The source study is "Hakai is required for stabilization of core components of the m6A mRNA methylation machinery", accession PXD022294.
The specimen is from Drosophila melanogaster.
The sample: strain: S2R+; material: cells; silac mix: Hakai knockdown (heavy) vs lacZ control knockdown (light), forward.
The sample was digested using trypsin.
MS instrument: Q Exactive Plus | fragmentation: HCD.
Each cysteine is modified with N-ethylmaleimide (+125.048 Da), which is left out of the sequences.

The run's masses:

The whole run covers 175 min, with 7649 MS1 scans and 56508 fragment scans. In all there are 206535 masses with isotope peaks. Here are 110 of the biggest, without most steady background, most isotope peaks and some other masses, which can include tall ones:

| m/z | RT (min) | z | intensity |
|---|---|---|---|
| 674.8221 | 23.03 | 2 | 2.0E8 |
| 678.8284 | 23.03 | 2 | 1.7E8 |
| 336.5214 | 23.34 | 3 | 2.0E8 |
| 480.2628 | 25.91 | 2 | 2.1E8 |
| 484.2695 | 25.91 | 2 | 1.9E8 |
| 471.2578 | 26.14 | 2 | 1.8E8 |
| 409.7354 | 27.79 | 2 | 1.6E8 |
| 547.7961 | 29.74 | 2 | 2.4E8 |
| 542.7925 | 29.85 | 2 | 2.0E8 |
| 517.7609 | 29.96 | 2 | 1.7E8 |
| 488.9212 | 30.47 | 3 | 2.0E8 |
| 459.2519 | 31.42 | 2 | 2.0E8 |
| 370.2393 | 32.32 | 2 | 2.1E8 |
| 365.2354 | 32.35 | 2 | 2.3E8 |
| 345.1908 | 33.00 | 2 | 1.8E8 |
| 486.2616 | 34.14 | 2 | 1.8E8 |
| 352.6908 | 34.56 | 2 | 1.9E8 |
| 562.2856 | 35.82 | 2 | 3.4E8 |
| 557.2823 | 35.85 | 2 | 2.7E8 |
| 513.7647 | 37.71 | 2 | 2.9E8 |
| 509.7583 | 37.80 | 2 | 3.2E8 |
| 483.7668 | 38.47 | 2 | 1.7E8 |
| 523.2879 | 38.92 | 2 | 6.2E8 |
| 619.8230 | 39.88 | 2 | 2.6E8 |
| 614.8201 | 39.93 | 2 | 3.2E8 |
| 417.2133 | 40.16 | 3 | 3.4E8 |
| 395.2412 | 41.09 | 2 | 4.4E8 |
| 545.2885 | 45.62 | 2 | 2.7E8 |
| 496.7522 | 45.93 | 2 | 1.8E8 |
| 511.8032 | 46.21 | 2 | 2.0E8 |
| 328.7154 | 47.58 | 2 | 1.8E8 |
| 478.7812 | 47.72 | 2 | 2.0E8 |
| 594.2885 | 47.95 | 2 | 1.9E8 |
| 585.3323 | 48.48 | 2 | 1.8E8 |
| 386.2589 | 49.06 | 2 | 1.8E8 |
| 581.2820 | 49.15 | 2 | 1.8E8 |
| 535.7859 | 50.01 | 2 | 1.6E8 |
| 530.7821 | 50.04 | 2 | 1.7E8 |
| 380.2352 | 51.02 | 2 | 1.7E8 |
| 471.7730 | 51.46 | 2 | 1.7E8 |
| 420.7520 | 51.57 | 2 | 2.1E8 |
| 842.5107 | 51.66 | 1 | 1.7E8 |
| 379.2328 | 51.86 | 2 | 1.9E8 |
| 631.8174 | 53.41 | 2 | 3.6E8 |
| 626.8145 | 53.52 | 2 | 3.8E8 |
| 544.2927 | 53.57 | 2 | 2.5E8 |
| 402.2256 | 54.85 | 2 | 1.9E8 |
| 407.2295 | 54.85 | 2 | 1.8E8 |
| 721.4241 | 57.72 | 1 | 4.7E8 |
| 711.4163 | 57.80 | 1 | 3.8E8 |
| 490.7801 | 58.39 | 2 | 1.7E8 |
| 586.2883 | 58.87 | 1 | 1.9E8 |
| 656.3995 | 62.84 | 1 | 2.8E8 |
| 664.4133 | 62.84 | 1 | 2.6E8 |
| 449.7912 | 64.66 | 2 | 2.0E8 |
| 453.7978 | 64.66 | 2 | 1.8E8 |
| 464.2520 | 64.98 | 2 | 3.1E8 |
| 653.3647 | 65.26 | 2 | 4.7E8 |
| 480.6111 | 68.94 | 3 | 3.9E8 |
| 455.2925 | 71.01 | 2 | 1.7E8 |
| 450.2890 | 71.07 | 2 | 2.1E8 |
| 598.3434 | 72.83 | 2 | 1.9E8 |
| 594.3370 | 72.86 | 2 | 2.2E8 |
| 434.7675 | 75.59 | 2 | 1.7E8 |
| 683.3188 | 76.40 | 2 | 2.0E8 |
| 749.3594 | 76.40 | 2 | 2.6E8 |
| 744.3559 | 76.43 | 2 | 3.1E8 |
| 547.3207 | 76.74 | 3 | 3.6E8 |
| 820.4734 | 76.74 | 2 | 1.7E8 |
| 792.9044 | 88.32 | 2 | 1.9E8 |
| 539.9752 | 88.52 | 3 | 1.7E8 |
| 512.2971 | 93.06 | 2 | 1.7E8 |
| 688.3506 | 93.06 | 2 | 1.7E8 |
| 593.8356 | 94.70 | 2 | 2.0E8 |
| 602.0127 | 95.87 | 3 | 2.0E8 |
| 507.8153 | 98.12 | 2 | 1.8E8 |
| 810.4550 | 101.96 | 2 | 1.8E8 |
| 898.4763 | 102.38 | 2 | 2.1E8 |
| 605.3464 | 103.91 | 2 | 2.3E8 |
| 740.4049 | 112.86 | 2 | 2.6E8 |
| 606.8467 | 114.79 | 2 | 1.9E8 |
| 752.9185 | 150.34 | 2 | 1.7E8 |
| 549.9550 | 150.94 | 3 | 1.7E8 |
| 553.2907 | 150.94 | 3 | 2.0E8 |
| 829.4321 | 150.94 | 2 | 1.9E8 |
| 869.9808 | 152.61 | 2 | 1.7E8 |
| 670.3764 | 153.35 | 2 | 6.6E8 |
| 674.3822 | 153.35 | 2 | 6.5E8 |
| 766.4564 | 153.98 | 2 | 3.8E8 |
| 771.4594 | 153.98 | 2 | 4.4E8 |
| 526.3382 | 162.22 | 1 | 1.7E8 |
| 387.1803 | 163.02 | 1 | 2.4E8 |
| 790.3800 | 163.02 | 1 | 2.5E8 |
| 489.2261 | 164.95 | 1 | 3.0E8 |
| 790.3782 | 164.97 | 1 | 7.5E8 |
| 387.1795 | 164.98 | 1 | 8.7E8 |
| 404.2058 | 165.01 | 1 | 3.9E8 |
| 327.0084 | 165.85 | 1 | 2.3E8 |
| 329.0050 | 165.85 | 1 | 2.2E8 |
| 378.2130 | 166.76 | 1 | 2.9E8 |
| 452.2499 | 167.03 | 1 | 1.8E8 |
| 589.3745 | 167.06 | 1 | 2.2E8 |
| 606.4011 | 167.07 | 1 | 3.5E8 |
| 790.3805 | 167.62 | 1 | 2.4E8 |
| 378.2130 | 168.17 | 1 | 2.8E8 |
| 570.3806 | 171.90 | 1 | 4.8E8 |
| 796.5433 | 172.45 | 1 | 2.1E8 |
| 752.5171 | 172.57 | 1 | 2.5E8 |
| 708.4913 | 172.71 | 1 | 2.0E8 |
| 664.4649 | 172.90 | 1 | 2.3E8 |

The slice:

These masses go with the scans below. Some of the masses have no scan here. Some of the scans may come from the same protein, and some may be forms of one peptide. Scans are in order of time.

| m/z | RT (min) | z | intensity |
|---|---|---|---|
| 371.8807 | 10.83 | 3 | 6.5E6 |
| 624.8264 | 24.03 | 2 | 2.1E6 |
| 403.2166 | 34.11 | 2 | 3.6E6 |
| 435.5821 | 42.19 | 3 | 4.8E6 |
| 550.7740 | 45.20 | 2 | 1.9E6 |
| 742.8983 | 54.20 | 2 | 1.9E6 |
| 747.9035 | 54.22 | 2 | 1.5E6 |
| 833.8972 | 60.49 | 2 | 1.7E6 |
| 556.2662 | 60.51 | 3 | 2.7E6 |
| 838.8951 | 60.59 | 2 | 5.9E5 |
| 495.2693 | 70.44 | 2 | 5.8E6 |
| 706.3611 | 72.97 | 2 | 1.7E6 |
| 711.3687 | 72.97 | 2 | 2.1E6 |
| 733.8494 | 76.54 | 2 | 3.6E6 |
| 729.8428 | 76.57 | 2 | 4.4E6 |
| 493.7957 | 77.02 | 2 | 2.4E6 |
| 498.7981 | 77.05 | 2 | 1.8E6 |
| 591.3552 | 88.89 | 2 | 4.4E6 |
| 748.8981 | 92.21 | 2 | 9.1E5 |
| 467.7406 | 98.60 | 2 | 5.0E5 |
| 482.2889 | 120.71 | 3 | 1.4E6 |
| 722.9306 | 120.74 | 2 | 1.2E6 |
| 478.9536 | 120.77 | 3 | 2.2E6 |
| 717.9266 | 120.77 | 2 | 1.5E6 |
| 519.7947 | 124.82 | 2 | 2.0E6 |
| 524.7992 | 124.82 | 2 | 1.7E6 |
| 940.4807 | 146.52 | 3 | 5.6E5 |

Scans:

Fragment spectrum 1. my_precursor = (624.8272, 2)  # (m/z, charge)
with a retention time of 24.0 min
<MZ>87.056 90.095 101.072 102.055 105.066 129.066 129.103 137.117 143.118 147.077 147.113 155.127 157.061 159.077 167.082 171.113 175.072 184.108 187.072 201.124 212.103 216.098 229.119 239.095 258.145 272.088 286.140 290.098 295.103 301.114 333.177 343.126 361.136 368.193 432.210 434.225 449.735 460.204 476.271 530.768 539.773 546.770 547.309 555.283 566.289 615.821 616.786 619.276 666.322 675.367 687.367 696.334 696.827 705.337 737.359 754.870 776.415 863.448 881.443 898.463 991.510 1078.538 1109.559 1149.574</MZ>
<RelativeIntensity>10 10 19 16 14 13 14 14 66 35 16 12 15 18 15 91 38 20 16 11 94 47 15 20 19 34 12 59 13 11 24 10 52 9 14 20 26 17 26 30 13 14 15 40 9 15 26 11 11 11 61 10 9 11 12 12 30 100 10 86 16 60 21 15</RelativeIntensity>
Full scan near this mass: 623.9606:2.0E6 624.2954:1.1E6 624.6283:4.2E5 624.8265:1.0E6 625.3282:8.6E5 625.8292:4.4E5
Likeliest peptide: VASQSTQLTGEK
Certainty: confident, 99%
Close rivals: none in contention
From: WASH complex subunit 1 (wash, Q7JW27)
Assigned peaks:
y8+	863.45
b2+	171.11
b9-H2O+	898.46
a2+	143.12
y10+	1078.54
y7+	776.42
y10-H2O++	530.77
y3+	333.18
y4+	434.23
b3+	258.15
imm. Q	101.07
y9+	991.51
imm. E	102.06
y1+	147.11
y11+	1149.57
prec-H2O++	615.82
y5+	547.31
y1-H2O+	129.10
y10++	539.77
y6+	675.37
b4-H2O+	368.19
y11-H2O++	566.29

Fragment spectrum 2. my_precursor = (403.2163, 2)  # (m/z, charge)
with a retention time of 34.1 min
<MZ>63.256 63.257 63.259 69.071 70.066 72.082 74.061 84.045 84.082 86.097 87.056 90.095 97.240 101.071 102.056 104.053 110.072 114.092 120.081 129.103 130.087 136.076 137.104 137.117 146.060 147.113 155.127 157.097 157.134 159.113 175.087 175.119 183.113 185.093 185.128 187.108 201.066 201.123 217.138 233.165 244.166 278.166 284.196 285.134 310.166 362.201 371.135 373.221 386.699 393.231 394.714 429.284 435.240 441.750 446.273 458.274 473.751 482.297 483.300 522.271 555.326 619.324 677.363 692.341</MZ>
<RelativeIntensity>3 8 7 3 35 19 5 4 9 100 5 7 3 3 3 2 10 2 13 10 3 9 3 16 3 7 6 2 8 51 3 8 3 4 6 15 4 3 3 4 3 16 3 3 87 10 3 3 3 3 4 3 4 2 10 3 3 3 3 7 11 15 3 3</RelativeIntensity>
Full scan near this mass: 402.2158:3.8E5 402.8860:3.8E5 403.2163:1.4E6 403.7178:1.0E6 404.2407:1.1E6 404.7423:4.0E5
Likeliest peptide: SVPSLM[+15.9949]R
Certainty: doubtful, 30%
Close rivals: something unlisted (leaning, 70%)
From: WASH complex subunit 1 (wash, Q7JW27), if the peptide is right
Assigned peaks:
imm. L/I	86.10
y5++	310.17
a2+	159.11
imm. P	70.07
imm. V	72.08
y5-CH4SO++	278.17
y5+	619.32
b2+	187.11
y5-CH4SO+	555.33
y1+	175.12
y4+	522.27
internal PS	185.09
y3+	435.24
internal SL-H2O	183.11
y4-CH4SO+	458.27
internal SL	201.12
internal PS-CO	157.10
imm. M	104.05

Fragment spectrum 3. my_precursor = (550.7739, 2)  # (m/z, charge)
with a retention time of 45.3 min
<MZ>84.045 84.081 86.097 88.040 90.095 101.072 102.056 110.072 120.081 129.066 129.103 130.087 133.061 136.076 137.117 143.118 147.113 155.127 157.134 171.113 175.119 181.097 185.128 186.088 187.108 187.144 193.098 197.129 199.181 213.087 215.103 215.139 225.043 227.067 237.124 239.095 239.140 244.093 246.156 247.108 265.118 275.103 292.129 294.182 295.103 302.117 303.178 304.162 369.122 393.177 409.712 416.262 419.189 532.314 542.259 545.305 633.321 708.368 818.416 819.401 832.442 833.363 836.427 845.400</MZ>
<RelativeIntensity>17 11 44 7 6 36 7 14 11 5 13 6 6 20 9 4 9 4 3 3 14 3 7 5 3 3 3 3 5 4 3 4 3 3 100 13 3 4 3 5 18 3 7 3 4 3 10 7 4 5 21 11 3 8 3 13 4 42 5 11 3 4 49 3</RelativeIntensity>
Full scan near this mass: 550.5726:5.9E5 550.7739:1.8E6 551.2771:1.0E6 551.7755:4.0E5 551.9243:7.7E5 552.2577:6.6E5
Likeliest peptide: TYQYEIQR
Certainty: confident, 99%
Close rivals: none in contention
From: Gamma-tubulin complex component 4 homolog (Grip75, Q9VKU7)
Assigned peaks:
a2+	237.12
y6+	836.43
imm. L/I	86.10
y5+	708.37
imm. Q	101.07
y6-H2O++	409.71
imm. Y	136.08
b2+	265.12
imm. E-H2O	84.05
y1+	175.12
y4+	545.31
y6-NH3+	819.40
y3+	416.26
y2+	303.18
internal YQ	292.13
imm. E	102.06
y6-H2O+	818.42
b2-H2O+	247.11
b3+	393.18
prec-NH3++	542.26

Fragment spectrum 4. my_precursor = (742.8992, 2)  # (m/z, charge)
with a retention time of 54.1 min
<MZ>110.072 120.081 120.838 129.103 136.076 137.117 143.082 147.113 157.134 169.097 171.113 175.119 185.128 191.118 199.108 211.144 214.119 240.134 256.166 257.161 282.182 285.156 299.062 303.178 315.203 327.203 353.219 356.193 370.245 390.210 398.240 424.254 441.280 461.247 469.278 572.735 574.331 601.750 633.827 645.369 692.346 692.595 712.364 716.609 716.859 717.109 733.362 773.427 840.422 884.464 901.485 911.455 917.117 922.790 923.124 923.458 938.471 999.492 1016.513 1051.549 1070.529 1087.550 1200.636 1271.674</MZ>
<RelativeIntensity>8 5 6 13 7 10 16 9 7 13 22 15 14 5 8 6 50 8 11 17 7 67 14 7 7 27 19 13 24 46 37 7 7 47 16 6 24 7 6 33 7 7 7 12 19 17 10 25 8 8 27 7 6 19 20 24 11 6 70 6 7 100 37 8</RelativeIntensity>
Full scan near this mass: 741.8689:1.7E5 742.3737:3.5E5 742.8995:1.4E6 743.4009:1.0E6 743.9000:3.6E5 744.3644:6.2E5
Likeliest peptide: AAAALADQQALASQR
Certainty: confident, 99%
Close rivals: none in contention
From: Tondu-domain-containing growth inhibitor, isoform A (Tgi, Q9VU85)
Assigned peaks:
y10+	1087.55
y9+	1016.51
b4+	285.16
b3+	214.12
y4+	461.25
y3+	390.21
y11+	1200.64
b5+	398.24
y6+	645.37
y8+	901.49
internal AAAL	327.20
y7+	773.43
y5+	574.33
a5+	370.25
a4+	257.16
b2+	143.08
b6+	469.28
y1+	175.12
internal AL	185.13
internal AAL	256.17
y12+	1271.67
b9+	840.42
y8-NH3+	884.46
y2+	303.18
internal AL-CO	157.13
b8+	712.36
b10+	911.46
y10-NH3+	1070.53
a6+	441.28
y9-NH3+	999.49

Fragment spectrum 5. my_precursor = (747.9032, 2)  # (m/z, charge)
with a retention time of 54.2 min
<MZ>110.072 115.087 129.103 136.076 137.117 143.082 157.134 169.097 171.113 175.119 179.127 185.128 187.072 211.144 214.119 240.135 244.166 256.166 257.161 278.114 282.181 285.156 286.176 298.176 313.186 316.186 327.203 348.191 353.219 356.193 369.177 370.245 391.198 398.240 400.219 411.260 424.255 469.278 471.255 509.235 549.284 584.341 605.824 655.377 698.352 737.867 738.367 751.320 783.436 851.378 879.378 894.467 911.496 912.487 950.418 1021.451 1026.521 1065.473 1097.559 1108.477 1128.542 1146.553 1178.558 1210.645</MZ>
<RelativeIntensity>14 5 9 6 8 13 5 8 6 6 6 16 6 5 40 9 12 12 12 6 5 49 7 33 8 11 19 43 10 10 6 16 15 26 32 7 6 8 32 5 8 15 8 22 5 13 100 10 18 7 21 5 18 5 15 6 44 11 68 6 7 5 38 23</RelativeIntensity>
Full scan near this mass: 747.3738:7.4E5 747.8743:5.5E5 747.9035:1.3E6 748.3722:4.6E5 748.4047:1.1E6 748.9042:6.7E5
Relative to scan 4, the neutral mass is about 10.01 Da heavier. Recurring here: that scan's b2+, b3+, b4+, b5+ and b6+. Moved by the same mass: that scan's y1+ to 185.13, y2+ to 313.19, y3+ to 400.22, y4+ to 471.26, y5+ to 584.34.
Likeliest peptide: AAAALADQQALASQR[+10.0083]
Certainty: confident, 99%
Close rivals: none in contention
From: Tondu-domain-containing growth inhibitor, isoform A (Tgi, Q9VU85)
Assigned peaks:
y10+	1097.56
b4+	285.16
y9+	1026.52
b3+	214.12
y4+	471.26
y3+	400.22
b5+	398.24
y11+	1210.65
y6+	655.38
internal AAAL	327.20
y8+	911.50
y7+	783.44
a5+	370.25
y1+	185.13
y5+	584.34
b2+	143.08
internal AAL	256.17
a4+	257.16
y10++	549.28
b6+	469.28
y2+	313.19
y11++	605.82
internal AD	187.07
a2+	115.09
y8-NH3+	894.47

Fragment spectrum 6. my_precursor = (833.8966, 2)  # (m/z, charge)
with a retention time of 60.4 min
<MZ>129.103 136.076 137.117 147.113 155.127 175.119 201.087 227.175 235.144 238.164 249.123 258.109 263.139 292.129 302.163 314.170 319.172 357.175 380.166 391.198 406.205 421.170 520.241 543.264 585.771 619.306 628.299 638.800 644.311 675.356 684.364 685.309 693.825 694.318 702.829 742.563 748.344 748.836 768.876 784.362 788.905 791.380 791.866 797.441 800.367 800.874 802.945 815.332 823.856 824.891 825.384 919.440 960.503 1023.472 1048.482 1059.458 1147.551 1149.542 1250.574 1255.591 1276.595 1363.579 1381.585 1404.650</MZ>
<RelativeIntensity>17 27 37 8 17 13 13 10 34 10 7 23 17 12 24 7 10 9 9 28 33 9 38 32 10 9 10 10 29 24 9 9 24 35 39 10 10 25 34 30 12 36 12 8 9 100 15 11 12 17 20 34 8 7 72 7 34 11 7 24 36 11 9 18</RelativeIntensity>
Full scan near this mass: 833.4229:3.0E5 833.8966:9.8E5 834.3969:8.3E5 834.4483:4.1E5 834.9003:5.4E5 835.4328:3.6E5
Likeliest peptide: VYQEVEQFTHSSGR
Certainty: confident, 99%
Close rivals: none in contention
From: Gamma-tubulin complex component 4 homolog (Grip75, Q9VKU7)
Assigned peaks:
y9+	1048.48
y12++	702.83
b4+	520.24
y11+	1276.60
y7+	791.38
y12-NH3++	694.32
y10+	1147.55
y8+	919.44
a2+	235.14
y4+	406.21
y5+	543.26
y13++	784.36
y6+	644.31
b3+	391.20
imm. Y	136.08
y12-H2O++	693.83
internal QE	258.11
prec-NH3++	825.38
y12+	1404.65
prec-H2O++	824.89
b2+	263.14
y1+	175.12
internal YQ	292.13
y11++	638.80
y3+	319.17
b5+	619.31
internal YQE	421.17
internal QEV	357.18
internal FT	249.12
b8+	1023.47

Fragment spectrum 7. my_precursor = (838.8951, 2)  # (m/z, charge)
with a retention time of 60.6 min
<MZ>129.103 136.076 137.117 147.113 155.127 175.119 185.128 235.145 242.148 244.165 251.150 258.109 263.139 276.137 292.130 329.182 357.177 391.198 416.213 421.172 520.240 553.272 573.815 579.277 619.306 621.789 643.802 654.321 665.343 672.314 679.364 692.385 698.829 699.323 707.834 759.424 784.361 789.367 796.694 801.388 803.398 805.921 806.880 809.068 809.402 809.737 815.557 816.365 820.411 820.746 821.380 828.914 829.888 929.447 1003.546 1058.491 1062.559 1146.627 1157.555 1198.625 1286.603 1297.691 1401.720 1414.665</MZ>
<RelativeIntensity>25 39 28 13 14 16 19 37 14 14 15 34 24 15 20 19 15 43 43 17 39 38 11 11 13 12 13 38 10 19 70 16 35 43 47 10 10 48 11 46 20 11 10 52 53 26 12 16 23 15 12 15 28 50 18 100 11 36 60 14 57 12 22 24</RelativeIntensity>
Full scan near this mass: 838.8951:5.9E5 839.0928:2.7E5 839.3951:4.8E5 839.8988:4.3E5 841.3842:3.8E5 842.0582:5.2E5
Relative to scan 6, this peptide measures about 10.00 Da heavier. Shared peaks include scan 6's b2+, b3+, b4+ and b5+. Shifted by that mass: scan 6's y4+ to 416.21, y5+ to 553.27, y6+ to 654.32, y7+ to 801.39, y8+ to 929.45.
Likeliest peptide: VYQEVEQFTHSSGR[+10.0083]
Certainty: fairly confident, 90%
Close rivals: none in contention
From: Gamma-tubulin complex component 4 homolog (Grip75, Q9VKU7)
Assigned peaks:
y9+	1058.49
y10+	1157.56
y11+	1286.60
y8+	929.45
y13++	789.37
y12++	707.83
y7+	801.39
b3+	391.20
y12-NH3++	699.32
y4+	416.21
b4+	520.24
imm. Y	136.08
y5+	553.27
y6+	654.32
a2+	235.15
y12-H2O++	698.83
internal QE	258.11
prec-H2O++	829.89
b2+	263.14
y12+	1414.67
internal YQ	292.13
y1+	185.13
y3+	329.18
internal YQE	421.17
internal QEV	357.18
internal QF	276.14
y2+	242.15
b5+	619.31
y11++	643.80
y7-NH3+	784.36

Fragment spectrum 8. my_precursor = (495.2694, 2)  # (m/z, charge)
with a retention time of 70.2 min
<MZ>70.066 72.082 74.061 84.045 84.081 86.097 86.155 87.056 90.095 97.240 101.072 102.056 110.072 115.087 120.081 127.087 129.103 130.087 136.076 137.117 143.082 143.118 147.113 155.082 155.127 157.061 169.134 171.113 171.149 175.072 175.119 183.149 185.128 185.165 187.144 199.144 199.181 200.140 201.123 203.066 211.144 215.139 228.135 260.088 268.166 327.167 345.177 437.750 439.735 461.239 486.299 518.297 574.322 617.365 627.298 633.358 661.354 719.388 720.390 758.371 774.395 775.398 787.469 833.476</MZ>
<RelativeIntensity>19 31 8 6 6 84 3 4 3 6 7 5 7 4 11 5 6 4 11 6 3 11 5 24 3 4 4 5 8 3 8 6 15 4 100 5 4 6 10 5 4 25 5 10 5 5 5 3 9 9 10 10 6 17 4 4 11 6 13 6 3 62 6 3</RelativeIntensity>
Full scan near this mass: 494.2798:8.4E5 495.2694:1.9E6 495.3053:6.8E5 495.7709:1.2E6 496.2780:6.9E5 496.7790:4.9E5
Likeliest peptide: TINSIFER[+10.0083]
Certainty: confident, 99%
Close rivals: none in contention
From: WASH complex subunit 1 (wash, Q7JW27)
Assigned peaks:
a2+	187.14
imm. L/I	86.10
y6+	775.40
b2+	215.14
y1+	185.13
imm. F	120.08
y5+	661.35
internal SI	201.12
y3+	461.24
a1+	74.06
y4+	574.32
internal IN-CO	200.14
y6-NH3+	758.37
imm. E-H2O	84.05
internal IN	228.14
imm. E	102.06
imm. N	87.06

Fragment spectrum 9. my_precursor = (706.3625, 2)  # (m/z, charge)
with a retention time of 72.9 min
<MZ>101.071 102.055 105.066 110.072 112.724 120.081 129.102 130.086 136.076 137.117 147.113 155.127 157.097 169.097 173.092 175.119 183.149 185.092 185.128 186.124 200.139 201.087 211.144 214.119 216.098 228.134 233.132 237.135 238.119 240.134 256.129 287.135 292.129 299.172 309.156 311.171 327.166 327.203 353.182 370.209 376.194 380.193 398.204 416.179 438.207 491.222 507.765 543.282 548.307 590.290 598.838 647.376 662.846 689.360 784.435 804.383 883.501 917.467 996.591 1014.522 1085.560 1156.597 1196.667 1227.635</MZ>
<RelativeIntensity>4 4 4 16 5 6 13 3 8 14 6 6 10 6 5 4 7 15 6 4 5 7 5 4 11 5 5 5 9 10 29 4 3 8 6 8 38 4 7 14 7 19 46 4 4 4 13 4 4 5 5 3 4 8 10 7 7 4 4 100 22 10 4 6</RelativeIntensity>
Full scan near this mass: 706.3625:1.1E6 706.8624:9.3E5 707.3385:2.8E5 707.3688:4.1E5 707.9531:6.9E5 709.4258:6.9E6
Likeliest peptide: SPAAAPLDVVDNSR
Certainty: confident, 99%
Close rivals: none in contention
From: WASH complex subunit 1 (wash, Q7JW27)
Assigned peaks:
y9+	1014.52
b5+	398.20
b4+	327.17
b3+	256.13
y10+	1085.56
b5-H2O+	380.19
b2+	185.09
a5+	370.21
y9++	507.77
a2+	157.10
y11+	1156.60
internal PAA	240.13
b3-H2O+	238.12
a4+	299.17
internal PAAA	311.17
y6+	689.36
internal PL-CO	183.15
y3+	376.19
y7+	804.38
y12+	1227.64
internal PA	169.10
b4-H2O+	309.16
y5+	590.29
a3+	228.13
internal PL	211.14
y13++	662.85
y1+	175.12
y10++	543.28
internal AAA	214.12
internal VDNS	416.18
y4+	491.22
y8+	917.47

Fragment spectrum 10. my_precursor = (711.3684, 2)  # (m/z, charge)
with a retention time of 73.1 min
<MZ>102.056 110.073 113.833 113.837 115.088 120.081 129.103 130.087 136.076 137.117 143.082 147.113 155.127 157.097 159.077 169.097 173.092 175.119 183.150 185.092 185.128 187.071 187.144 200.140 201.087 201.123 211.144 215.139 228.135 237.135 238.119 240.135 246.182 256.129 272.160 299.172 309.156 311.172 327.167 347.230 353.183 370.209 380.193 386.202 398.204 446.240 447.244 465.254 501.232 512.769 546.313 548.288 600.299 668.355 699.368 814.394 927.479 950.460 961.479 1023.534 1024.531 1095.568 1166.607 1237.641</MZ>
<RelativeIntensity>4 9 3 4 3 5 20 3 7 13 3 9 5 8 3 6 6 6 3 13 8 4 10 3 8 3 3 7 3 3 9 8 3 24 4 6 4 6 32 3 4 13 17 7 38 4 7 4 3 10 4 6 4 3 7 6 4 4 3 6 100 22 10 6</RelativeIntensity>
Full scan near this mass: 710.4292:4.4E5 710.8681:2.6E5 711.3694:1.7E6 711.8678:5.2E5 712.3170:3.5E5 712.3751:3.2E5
Against scan 9, the neutral mass is about 10.01 Da heavier. Shared peaks include scan 9's b2+, b3+, b4+ and b5+. Moved by the same mass: that scan's y1+ to 185.13, y3+ to 386.20, y4+ to 501.23, y5+ to 600.30, y6+ to 699.37.
Likeliest peptide: SPAAAPLDVVDNSR[+10.0083]
Certainty: confident, 99%
Close rivals: none in contention
From: WASH complex subunit 1 (wash, Q7JW27)
Assigned peaks:
y9+	1024.53
b5+	398.20
b4+	327.17
b3+	256.13
y10+	1095.57
b5-H2O+	380.19
a5+	370.21
b2+	185.09
y9++	512.77
y11+	1166.61
b3-H2O+	238.12
a2+	157.10
y1+	185.13
internal PAA	240.14
y6+	699.37
y3+	386.20
internal PAAA	311.17
y12+	1237.64
y10++	548.29
y7+	814.39
internal PA	169.10
a4+	299.17
b4-H2O+	309.16
y5+	600.30
y8+	927.48
y2+	272.16
internal AA	143.08
a3+	228.14
y4+	501.23
internal PL-CO	183.15
internal AA-CO	115.09
internal PL	211.14

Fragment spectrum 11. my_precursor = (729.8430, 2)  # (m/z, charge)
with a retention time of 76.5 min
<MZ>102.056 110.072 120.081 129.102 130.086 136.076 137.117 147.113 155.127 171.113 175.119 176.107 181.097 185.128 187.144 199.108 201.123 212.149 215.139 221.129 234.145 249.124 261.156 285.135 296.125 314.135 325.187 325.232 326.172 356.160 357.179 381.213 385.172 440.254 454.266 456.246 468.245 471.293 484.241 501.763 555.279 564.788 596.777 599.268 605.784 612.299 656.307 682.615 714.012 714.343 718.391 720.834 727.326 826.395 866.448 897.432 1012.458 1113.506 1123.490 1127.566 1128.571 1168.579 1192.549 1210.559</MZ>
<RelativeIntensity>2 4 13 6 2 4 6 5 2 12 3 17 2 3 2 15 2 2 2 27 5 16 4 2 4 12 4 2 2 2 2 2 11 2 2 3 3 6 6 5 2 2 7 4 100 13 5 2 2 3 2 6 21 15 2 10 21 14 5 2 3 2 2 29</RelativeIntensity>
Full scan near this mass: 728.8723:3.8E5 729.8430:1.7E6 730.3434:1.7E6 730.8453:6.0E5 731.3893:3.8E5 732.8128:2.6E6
Likeliest peptide: FTPTDAVDGSSFSK
Certainty: confident, 99%
Close rivals: none in contention
From: Gamma-tubulin complex component 4 homolog (Grip75, Q9VKU7)
Assigned peaks:
y12++	605.78
y12+	1210.56
a2+	221.13
y10+	1012.46
y7+	727.33
b2+	249.12
y8+	826.40
internal TP	199.11
y11+	1113.51
y6+	612.30
imm. F	120.08
internal AV	171.11
internal PTD	314.14
internal PTDA	385.17
y9+	897.43
y12-H2O++	596.78
prec-H2O++	720.83
internal PTDAV	484.24
y1-H2O+	129.10
y2+	234.15
y13++	656.31
y1+	147.11
internal PTDAVD	599.27
internal PTD-H2O	296.13
y4+	468.25
b7-H2O+	714.34
y12-H2O+	1192.55
y1-NH3+	130.09
internal TP-H2O	181.10
y3+	381.21
y5+	555.28

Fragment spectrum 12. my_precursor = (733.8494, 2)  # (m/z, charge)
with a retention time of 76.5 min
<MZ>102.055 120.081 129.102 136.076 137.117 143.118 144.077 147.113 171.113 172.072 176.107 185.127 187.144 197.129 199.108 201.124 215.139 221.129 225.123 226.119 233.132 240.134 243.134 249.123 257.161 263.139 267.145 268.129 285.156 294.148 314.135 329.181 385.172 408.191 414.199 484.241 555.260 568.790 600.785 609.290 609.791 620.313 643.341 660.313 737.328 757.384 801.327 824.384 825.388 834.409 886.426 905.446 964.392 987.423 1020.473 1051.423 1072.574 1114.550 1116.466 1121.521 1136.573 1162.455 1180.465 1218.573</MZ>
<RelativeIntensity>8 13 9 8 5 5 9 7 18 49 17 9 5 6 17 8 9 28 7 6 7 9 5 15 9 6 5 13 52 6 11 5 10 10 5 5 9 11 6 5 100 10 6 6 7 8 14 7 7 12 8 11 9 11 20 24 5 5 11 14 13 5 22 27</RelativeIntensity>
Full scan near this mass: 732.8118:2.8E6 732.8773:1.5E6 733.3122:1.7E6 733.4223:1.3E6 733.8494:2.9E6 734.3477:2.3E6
Relative to scan 11, this peptide measures about 8.01 Da heavier. Recurring here: scan 11's b2+. Shifted by that mass: scan 11's y6+ to 620.31, y8+ to 834.41, y9+ to 905.45, y10+ to 1020.47, y11+ to 1121.52.
Likeliest peptide: FTPTDAVDGSSFSK[+8.0142]
Certainty: confident, 99%
Close rivals: none in contention
From: Gamma-tubulin complex component 4 homolog (Grip75, Q9VKU7)
Assigned peaks:
y12++	609.79
a2+	221.13
y12+	1218.57
y10+	1020.47
b2+	249.12
y11+	1121.52
imm. F	120.08
y8+	834.41
internal PTD	314.14
y9+	905.45
internal PTDA	385.17
y6+	620.31
y12-H2O++	600.79
y13++	660.31
y1-H2O+	137.12
internal PTDAV	484.24

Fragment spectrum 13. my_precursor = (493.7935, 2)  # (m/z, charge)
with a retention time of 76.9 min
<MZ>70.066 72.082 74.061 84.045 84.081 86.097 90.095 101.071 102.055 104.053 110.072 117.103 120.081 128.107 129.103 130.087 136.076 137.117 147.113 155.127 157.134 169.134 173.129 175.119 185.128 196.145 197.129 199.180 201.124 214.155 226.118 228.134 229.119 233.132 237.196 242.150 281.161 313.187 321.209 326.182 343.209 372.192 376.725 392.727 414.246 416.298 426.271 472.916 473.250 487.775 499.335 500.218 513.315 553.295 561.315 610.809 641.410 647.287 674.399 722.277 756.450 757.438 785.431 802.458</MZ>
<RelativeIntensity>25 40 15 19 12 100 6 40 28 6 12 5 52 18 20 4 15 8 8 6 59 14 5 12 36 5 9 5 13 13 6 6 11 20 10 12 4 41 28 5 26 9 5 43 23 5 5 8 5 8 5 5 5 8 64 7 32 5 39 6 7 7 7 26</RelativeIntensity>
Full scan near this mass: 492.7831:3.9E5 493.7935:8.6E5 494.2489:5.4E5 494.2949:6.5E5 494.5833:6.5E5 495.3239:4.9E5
Likeliest peptide: AIQIFAPAR
Certainty: fairly confident, 90%
Close rivals: none in contention
From: WASH complex subunit 1 (wash, Q7JW27)
Assigned peaks:
imm. L/I	86.10
y5+	561.32
a2+	157.13
imm. F	120.08
b3+	313.19
imm. Q	101.07
y6+	674.40
b2+	185.13
y3+	343.21
y7+	802.46
imm. P	70.07
y4+	414.25
imm. Q-NH3	84.05
internal IQ-CO	214.16
internal IQ	242.15
y1+	175.12
y7-NH3+	785.43
b4+	426.27
y3-NH3+	326.18
y5++	281.16

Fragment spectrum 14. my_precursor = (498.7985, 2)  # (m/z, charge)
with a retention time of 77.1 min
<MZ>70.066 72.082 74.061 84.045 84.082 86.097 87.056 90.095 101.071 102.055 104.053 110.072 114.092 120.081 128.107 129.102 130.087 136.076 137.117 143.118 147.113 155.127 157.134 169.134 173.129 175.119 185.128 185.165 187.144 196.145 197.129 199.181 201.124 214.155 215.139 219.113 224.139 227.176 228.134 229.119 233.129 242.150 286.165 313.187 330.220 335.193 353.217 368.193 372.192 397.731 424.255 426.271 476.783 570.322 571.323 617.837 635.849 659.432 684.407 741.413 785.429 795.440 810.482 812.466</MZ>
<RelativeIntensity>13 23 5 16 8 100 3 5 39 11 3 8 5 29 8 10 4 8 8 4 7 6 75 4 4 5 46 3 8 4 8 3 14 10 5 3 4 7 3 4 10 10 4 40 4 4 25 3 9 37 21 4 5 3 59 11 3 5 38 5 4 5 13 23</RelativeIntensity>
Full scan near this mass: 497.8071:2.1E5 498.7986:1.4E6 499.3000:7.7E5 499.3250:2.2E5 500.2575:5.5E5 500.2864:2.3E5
Relative to scan 13, the neutral mass is about 10.01 Da heavier. Shared peaks include that scan's b2+, b3+ and b4+. Shifted by that mass, divided by the ion's charge: that scan's y3+ to 353.22, y4+ to 424.26, y5+ to 571.32, y5++ to 286.17, y6+ to 684.41.
Likeliest peptide: AIQIFAPAR[+10.0083]
Certainty: confident, 99%
Close rivals: none in contention
From: WASH complex subunit 1 (wash, Q7JW27)
Assigned peaks:
imm. L/I	86.10
a2+	157.13
y5+	571.32
b2+	185.13
b3+	313.19
imm. Q	101.07
y6+	684.41
imm. F	120.08
y3+	353.22
b8+	812.47
y4+	424.26
imm. Q-NH3	84.05
imm. P	70.07
internal IQ	242.15
internal IQ-CO	214.16
b8-NH3+	795.44
b4+	426.27
y5++	286.17
internal FA	219.11

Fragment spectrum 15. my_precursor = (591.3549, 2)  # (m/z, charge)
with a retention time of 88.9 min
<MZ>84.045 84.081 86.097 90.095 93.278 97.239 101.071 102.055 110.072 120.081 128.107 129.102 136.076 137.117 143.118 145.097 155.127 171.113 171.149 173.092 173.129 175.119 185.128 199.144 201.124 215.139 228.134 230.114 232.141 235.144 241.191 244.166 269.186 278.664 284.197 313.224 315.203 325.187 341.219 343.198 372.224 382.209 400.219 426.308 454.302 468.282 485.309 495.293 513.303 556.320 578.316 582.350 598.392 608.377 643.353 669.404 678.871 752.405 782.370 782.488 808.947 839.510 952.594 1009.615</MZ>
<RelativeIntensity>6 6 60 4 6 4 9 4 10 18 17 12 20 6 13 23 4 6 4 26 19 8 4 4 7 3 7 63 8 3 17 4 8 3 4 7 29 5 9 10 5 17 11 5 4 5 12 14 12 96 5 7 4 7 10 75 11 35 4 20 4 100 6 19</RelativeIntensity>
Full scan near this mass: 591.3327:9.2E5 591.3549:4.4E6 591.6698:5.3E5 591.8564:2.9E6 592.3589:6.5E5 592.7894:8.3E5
Likeliest peptide: TAGLGILPAGGVR
Certainty: confident, 99%
Close rivals: none in contention
From: WASH complex subunit 1 (wash, Q7JW27)
Assigned peaks:
y9+	839.51
y6+	556.32
y7+	669.40
b3+	230.11
imm. L/I	86.10
a4+	315.20
b2+	173.09
a2+	145.10
y8+	782.49
y11+	1009.62
b5-H2O+	382.21
b6-H2O+	495.29
internal GL-CO	143.12
b6+	513.30
a6+	485.31
b5+	400.22
b4+	343.20
internal GLGI	341.22
y1+	175.12
prec-H2O++	582.35
internal GLG	228.13
b7-H2O+	608.38
y10+	952.59
internal GL	171.11
a5+	372.22
b4-H2O+	325.19
internal LGI	284.20
y6++	278.66

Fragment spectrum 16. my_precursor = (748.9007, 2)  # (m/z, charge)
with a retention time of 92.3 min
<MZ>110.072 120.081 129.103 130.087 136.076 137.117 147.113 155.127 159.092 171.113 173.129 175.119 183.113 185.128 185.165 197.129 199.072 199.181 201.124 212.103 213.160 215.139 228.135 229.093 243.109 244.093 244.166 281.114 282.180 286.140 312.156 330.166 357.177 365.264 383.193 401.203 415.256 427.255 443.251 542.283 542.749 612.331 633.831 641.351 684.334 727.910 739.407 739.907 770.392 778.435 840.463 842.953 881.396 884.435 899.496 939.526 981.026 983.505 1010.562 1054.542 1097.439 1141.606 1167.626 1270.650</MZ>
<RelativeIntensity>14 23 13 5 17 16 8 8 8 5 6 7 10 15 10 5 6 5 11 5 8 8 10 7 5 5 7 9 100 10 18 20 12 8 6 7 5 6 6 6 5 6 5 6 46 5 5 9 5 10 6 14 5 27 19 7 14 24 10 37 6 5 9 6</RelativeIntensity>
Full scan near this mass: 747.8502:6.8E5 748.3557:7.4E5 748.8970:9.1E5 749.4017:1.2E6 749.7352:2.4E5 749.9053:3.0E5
Likeliest peptide: LSEIAVNEVDLER[+10.0083]
Certainty: confident, 99%
Close rivals: none in contention
From: Gamma-tubulin complex component 4 homolog (Grip75, Q9VKU7)
Assigned peaks:
y9+	1054.54
y7+	884.44
y8+	983.51
b3+	330.17
b3-H2O+	312.16
y1+	185.13
b2+	201.12
b2-H2O+	183.11
y10+	1167.63
internal SEIA	401.20
a2+	173.13
y3+	427.26
y5+	641.35
y4+	542.28
b4+	443.25
a4+	415.26
y6+	770.39

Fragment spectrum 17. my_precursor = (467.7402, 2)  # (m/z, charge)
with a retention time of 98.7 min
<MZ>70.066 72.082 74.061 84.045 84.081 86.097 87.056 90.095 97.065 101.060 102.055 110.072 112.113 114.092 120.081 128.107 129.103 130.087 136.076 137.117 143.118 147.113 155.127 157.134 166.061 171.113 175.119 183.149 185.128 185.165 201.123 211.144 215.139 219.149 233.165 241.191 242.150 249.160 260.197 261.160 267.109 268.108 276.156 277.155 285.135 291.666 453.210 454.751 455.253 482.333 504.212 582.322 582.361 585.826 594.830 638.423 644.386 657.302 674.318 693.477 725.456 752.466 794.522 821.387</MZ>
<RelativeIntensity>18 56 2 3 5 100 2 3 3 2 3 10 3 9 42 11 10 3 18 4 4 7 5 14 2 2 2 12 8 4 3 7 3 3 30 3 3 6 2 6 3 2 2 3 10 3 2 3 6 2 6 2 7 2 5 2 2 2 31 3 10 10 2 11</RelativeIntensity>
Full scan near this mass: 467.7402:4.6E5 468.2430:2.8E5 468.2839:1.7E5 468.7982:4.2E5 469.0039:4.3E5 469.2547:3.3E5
Likeliest peptide: LFGICEK
Certainty: confident, 99%
Close rivals: none in contention
From: Gamma-tubulin complex component 4 homolog (Grip75, Q9VKU7)
Assigned peaks:
imm. L/I	86.10
imm. F	120.08
y5+	674.32
a2+	233.17
y6+	821.39
y1-H2O+	129.10
y1+	147.11
y3+	504.21
b2+	261.16
imm. K-NH3	84.08
internal GI-CO	143.12
imm. E	102.06
imm. E-H2O	84.05
y1-NH3+	130.09
y2+	276.16
internal GI	171.11

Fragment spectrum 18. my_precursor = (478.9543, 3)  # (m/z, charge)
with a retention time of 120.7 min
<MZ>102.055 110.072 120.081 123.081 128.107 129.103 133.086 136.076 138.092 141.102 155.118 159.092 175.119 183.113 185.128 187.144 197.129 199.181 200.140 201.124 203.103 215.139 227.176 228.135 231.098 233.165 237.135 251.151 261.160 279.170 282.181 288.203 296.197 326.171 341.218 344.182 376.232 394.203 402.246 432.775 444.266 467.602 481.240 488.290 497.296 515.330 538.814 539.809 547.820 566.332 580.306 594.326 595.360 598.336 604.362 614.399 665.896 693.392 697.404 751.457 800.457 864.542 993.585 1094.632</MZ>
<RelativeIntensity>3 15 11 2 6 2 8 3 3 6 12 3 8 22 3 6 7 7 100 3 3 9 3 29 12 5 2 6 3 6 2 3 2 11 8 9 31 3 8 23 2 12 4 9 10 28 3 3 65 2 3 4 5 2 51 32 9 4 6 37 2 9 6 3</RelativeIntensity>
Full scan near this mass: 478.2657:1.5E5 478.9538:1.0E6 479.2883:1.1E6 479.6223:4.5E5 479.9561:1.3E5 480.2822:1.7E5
Likeliest peptide: NLITEIHVLNLR
Certainty: confident, 99%
Close rivals: none in contention
From: Gamma-tubulin complex component 4 homolog (Grip75, Q9VKU7)
Assigned peaks:
a2+	200.14
y9++	547.82
y10++	604.36
y6+	751.46
y5+	614.40
y6++	376.23
b2+	228.14
y4+	515.33
y7++	432.78
imm. H	110.07
internal TE	231.10
internal ITE-H2O	326.17
y8++	497.30
y7+	864.54
internal ITE	344.18
y8-H2O++	488.29
internal IT	215.14
y3+	402.25
y1+	175.12
b3+	341.22
internal LI-CO	199.18
internal IT-H2O	197.13
internal IT-CO	187.14
y8+	993.59
internal IH	251.15
y10-H2O++	595.36
internal TEIH	481.24
y9+	1094.63
internal TE-CO	203.10
y9-H2O++	538.81
imm. E	102.06
internal LI	227.18
y2+	288.20
internal HV	237.14

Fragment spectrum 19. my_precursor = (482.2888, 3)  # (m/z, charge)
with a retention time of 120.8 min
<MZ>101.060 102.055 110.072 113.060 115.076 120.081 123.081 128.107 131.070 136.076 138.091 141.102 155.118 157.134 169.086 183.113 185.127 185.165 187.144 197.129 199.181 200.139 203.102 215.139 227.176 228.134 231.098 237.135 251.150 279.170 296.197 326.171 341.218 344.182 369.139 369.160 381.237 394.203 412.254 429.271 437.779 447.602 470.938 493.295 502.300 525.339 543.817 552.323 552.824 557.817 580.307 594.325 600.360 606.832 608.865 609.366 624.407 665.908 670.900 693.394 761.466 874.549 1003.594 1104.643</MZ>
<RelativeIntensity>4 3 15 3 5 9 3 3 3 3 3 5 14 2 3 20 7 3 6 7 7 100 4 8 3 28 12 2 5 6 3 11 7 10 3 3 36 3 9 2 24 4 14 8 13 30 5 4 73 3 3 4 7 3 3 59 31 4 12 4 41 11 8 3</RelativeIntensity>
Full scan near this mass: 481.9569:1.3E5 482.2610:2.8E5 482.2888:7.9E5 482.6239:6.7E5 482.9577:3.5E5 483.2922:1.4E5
Compared with scan 18, the neutral mass is about 10.00 Da heavier. The peaks in common include scan 18's b2+ and b3+. Moved by the same mass: that scan's y1+ to 185.13, y3+ to 412.25, y4+ to 525.34, y5+ to 624.41, y6+ to 761.47.
Likeliest peptide: NLITEIHVLNLR[+10.0083]
Certainty: confident, 99%
Close rivals: none in contention
From: Gamma-tubulin complex component 4 homolog (Grip75, Q9VKU7)
Assigned peaks:
a2+	200.14
y9++	552.82
y10++	609.37
y6+	761.47
y6++	381.24
y5+	624.41
y4+	525.34
b2+	228.13
y7++	437.78
imm. H	110.07
y8++	502.30
internal TE	231.10
internal ITE-H2O	326.17
y7+	874.55
internal ITE	344.18
y3+	412.25
y8-H2O++	493.30
internal IT	215.14
y8+	1003.59
y1+	185.13
b3+	341.22
internal LI-CO	199.18
internal IT-H2O	197.13
y10-H2O++	600.36
internal IT-CO	187.14
y9-H2O++	543.82
internal IH	251.15
y11++	665.91
internal TE-CO	203.10
y9+	1104.64
internal LI	227.18
imm. E	102.06
internal HV	237.14

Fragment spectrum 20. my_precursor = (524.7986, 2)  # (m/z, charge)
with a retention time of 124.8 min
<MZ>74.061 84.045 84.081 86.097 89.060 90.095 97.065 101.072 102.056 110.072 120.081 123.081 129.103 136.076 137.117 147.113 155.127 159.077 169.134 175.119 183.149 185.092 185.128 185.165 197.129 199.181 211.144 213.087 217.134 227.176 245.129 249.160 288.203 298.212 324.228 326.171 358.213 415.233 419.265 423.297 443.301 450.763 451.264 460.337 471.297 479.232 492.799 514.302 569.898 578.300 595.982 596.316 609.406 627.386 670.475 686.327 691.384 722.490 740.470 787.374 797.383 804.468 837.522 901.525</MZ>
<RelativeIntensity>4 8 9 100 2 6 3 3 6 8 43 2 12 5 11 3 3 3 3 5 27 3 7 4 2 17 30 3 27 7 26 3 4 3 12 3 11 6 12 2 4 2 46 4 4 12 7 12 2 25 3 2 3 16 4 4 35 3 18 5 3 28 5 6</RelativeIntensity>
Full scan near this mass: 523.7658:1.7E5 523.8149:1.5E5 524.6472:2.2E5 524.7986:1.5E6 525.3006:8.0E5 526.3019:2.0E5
Likeliest peptide: FPLLVFM[+15.9949]R[+10.0083]
Certainty: confident, 99%
Close rivals: none in contention
From: Gamma-tubulin complex component 4 homolog (Grip75, Q9VKU7)
Assigned peaks:
imm. L/I	86.10
y7++	451.26
imm. F	120.08
y5+	691.38
internal PL	211.14
y6+	804.47
internal PL-CO	183.15
a2+	217.13
b2+	245.13
y4+	578.30
y6-CH4SO+	740.47
internal LL-CO	199.18
y5-CH4SO+	627.39
internal PLL	324.23
y4-CH4SO+	514.30
y7-CH4SO++	419.27
y3+	479.23
b3+	358.21
internal LL	227.18
prec-CH4SO++	492.80
y1+	185.13
y3-CH4SO+	415.23
y7+	901.53
y7-CH4SO+	837.52
b4+	471.30
a4+	443.30
internal PLLV	423.30

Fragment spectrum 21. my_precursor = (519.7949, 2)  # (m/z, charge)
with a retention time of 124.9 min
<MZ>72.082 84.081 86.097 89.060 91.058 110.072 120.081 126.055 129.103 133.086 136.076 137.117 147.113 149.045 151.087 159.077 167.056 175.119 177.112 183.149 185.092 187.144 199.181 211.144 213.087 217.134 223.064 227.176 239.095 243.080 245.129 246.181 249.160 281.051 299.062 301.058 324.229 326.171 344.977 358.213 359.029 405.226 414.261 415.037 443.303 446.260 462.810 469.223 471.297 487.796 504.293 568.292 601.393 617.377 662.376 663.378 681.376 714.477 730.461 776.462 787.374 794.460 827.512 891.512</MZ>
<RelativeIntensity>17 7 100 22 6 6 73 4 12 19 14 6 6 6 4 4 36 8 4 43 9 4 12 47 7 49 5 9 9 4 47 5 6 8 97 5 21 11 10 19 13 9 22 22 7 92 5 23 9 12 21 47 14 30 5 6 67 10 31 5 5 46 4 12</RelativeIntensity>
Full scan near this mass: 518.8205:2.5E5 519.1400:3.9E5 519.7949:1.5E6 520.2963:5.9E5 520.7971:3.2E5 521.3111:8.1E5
Relative to scan 20, this peptide measures about 10.01 Da lighter. Shared peaks include that scan's b2+, b3+ and b4+. Shifted by that mass: that scan's y1+ to 175.12, y3+ to 469.22, y4+ to 568.29, y5+ to 681.38, y6+ to 794.46.
Likeliest peptide: FPLLVFM[+15.9949]R
Certainty: confident, 99%
Close rivals: none in contention
From: Gamma-tubulin complex component 4 homolog (Grip75, Q9VKU7)
Assigned peaks:
imm. L/I	86.10
y7++	446.26
imm. F	120.08
y5+	681.38
a2+	217.13
internal PL	211.14
b2+	245.13
y4+	568.29
y6+	794.46
internal PL-CO	183.15
y6-CH4SO+	730.46
y5-CH4SO+	617.38
y3+	469.22
y7-CH4SO++	414.26
y4-CH4SO+	504.29
internal PLL	324.23
b3+	358.21
imm. V	72.08
y7+	891.51
internal LL-CO	199.18
prec-CH4SO++	487.80
b4+	471.30
y3-CH4SO+	405.23
internal LL	227.18
y1+	175.12
a4+	443.30
y7-CH4SO+	827.51

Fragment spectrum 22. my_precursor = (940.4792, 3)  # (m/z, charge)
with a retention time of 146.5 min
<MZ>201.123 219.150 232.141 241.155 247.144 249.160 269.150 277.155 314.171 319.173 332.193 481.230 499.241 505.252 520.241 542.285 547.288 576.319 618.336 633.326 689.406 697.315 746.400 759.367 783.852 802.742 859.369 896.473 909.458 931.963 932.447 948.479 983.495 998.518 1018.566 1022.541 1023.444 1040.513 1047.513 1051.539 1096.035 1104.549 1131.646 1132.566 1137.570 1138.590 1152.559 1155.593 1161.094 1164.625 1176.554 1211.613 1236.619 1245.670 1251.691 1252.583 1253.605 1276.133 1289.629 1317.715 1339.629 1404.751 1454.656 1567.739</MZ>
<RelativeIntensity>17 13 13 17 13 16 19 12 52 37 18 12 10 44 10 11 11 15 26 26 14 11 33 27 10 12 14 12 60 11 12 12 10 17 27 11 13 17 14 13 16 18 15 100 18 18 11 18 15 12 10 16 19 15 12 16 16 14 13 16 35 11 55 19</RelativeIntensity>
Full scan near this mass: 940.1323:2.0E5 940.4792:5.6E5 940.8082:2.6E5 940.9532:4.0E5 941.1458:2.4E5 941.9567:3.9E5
Likeliest peptide: NKTDPLAAKLAELDSDDIYQLWSGR
Certainty: confident, 99%
Close rivals: none in contention
From: Gamma-tubulin complex component 4 homolog (Grip75, Q9VKU7)
Assigned peaks:
y7+	909.46
y12+	1454.66
internal LAE	314.17
y4+	505.25
y3+	319.17
y11+	1339.63
y6+	746.40
y5+	618.34
y13+	1567.74
y9+	1137.57
y18++	1040.51
internal IY-CO	249.16
y2+	232.14
y16-NH3++	932.45
internal IY	277.16
y8+	1022.54
internal DIYQ	520.24

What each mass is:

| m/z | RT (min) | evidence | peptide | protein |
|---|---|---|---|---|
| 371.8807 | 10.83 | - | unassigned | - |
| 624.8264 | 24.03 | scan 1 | VASQSTQLTGEK | wash |
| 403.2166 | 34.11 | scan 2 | SVPSLM[+15.9949]R (only a guess) | wash, if the peptide is right |
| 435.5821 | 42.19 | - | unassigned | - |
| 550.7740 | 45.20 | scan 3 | TYQYEIQR | Grip75 |
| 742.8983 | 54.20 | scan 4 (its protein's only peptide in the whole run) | AAAALADQQALASQR | Tgi (rests on one peptide) |
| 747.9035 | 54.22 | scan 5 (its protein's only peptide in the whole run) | AAAALADQQALASQR[+10.0083] | Tgi (rests on one peptide) |
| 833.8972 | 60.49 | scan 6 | VYQEVEQFTHSSGR | Grip75 |
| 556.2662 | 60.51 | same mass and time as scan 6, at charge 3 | VYQEVEQFTHSSGR | Grip75 |
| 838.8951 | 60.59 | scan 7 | VYQEVEQFTHSSGR[+10.0083] | Grip75 |
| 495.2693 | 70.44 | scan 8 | TINSIFER[+10.0083] | wash |
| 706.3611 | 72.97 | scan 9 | SPAAAPLDVVDNSR | wash |
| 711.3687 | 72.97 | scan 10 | SPAAAPLDVVDNSR[+10.0083] | wash |
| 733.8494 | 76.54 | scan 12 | FTPTDAVDGSSFSK[+8.0142] | Grip75 |
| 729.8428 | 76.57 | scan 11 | FTPTDAVDGSSFSK | Grip75 |
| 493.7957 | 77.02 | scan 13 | AIQIFAPAR | wash |
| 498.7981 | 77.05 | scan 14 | AIQIFAPAR[+10.0083] | wash |
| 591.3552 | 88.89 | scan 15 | TAGLGILPAGGVR | wash |
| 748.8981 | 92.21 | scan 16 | LSEIAVNEVDLER[+10.0083] | Grip75 |
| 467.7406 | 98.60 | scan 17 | LFGICEK | Grip75 |
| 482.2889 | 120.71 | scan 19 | NLITEIHVLNLR[+10.0083] | Grip75 |
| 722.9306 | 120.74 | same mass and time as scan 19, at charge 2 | NLITEIHVLNLR[+10.0083] | Grip75 |
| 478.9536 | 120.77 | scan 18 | NLITEIHVLNLR | Grip75 |
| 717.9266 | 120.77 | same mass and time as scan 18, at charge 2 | NLITEIHVLNLR | Grip75 |
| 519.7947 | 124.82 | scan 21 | FPLLVFM[+15.9949]R | Grip75 |
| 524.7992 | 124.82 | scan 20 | FPLLVFM[+15.9949]R[+10.0083] | Grip75 |
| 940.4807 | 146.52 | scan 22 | NKTDPLAAKLAELDSDDIYQLWSGR | Grip75 |

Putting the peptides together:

- Scans 1, 8, 9, 10, 13, 14 and 15: 5 peptides of WASH complex subunit 1 (wash, Q7JW27). These scans cover residues 39-46, 81-89, 163-175, 209-220 and 412-425 of its 499 residues. Scan 2 may belong here too.
- Scans 3, 6, 7, 11, 12, 16, 17, 18, 19, 20, 21 and 22: 8 peptides of Gamma-tubulin complex component 4 homolog (Grip75, Q9VKU7). These scans cover residues 49-62, 123-142, 200-213, 272-296, 333-345, 461-468 and 575-581 of its 650 residues.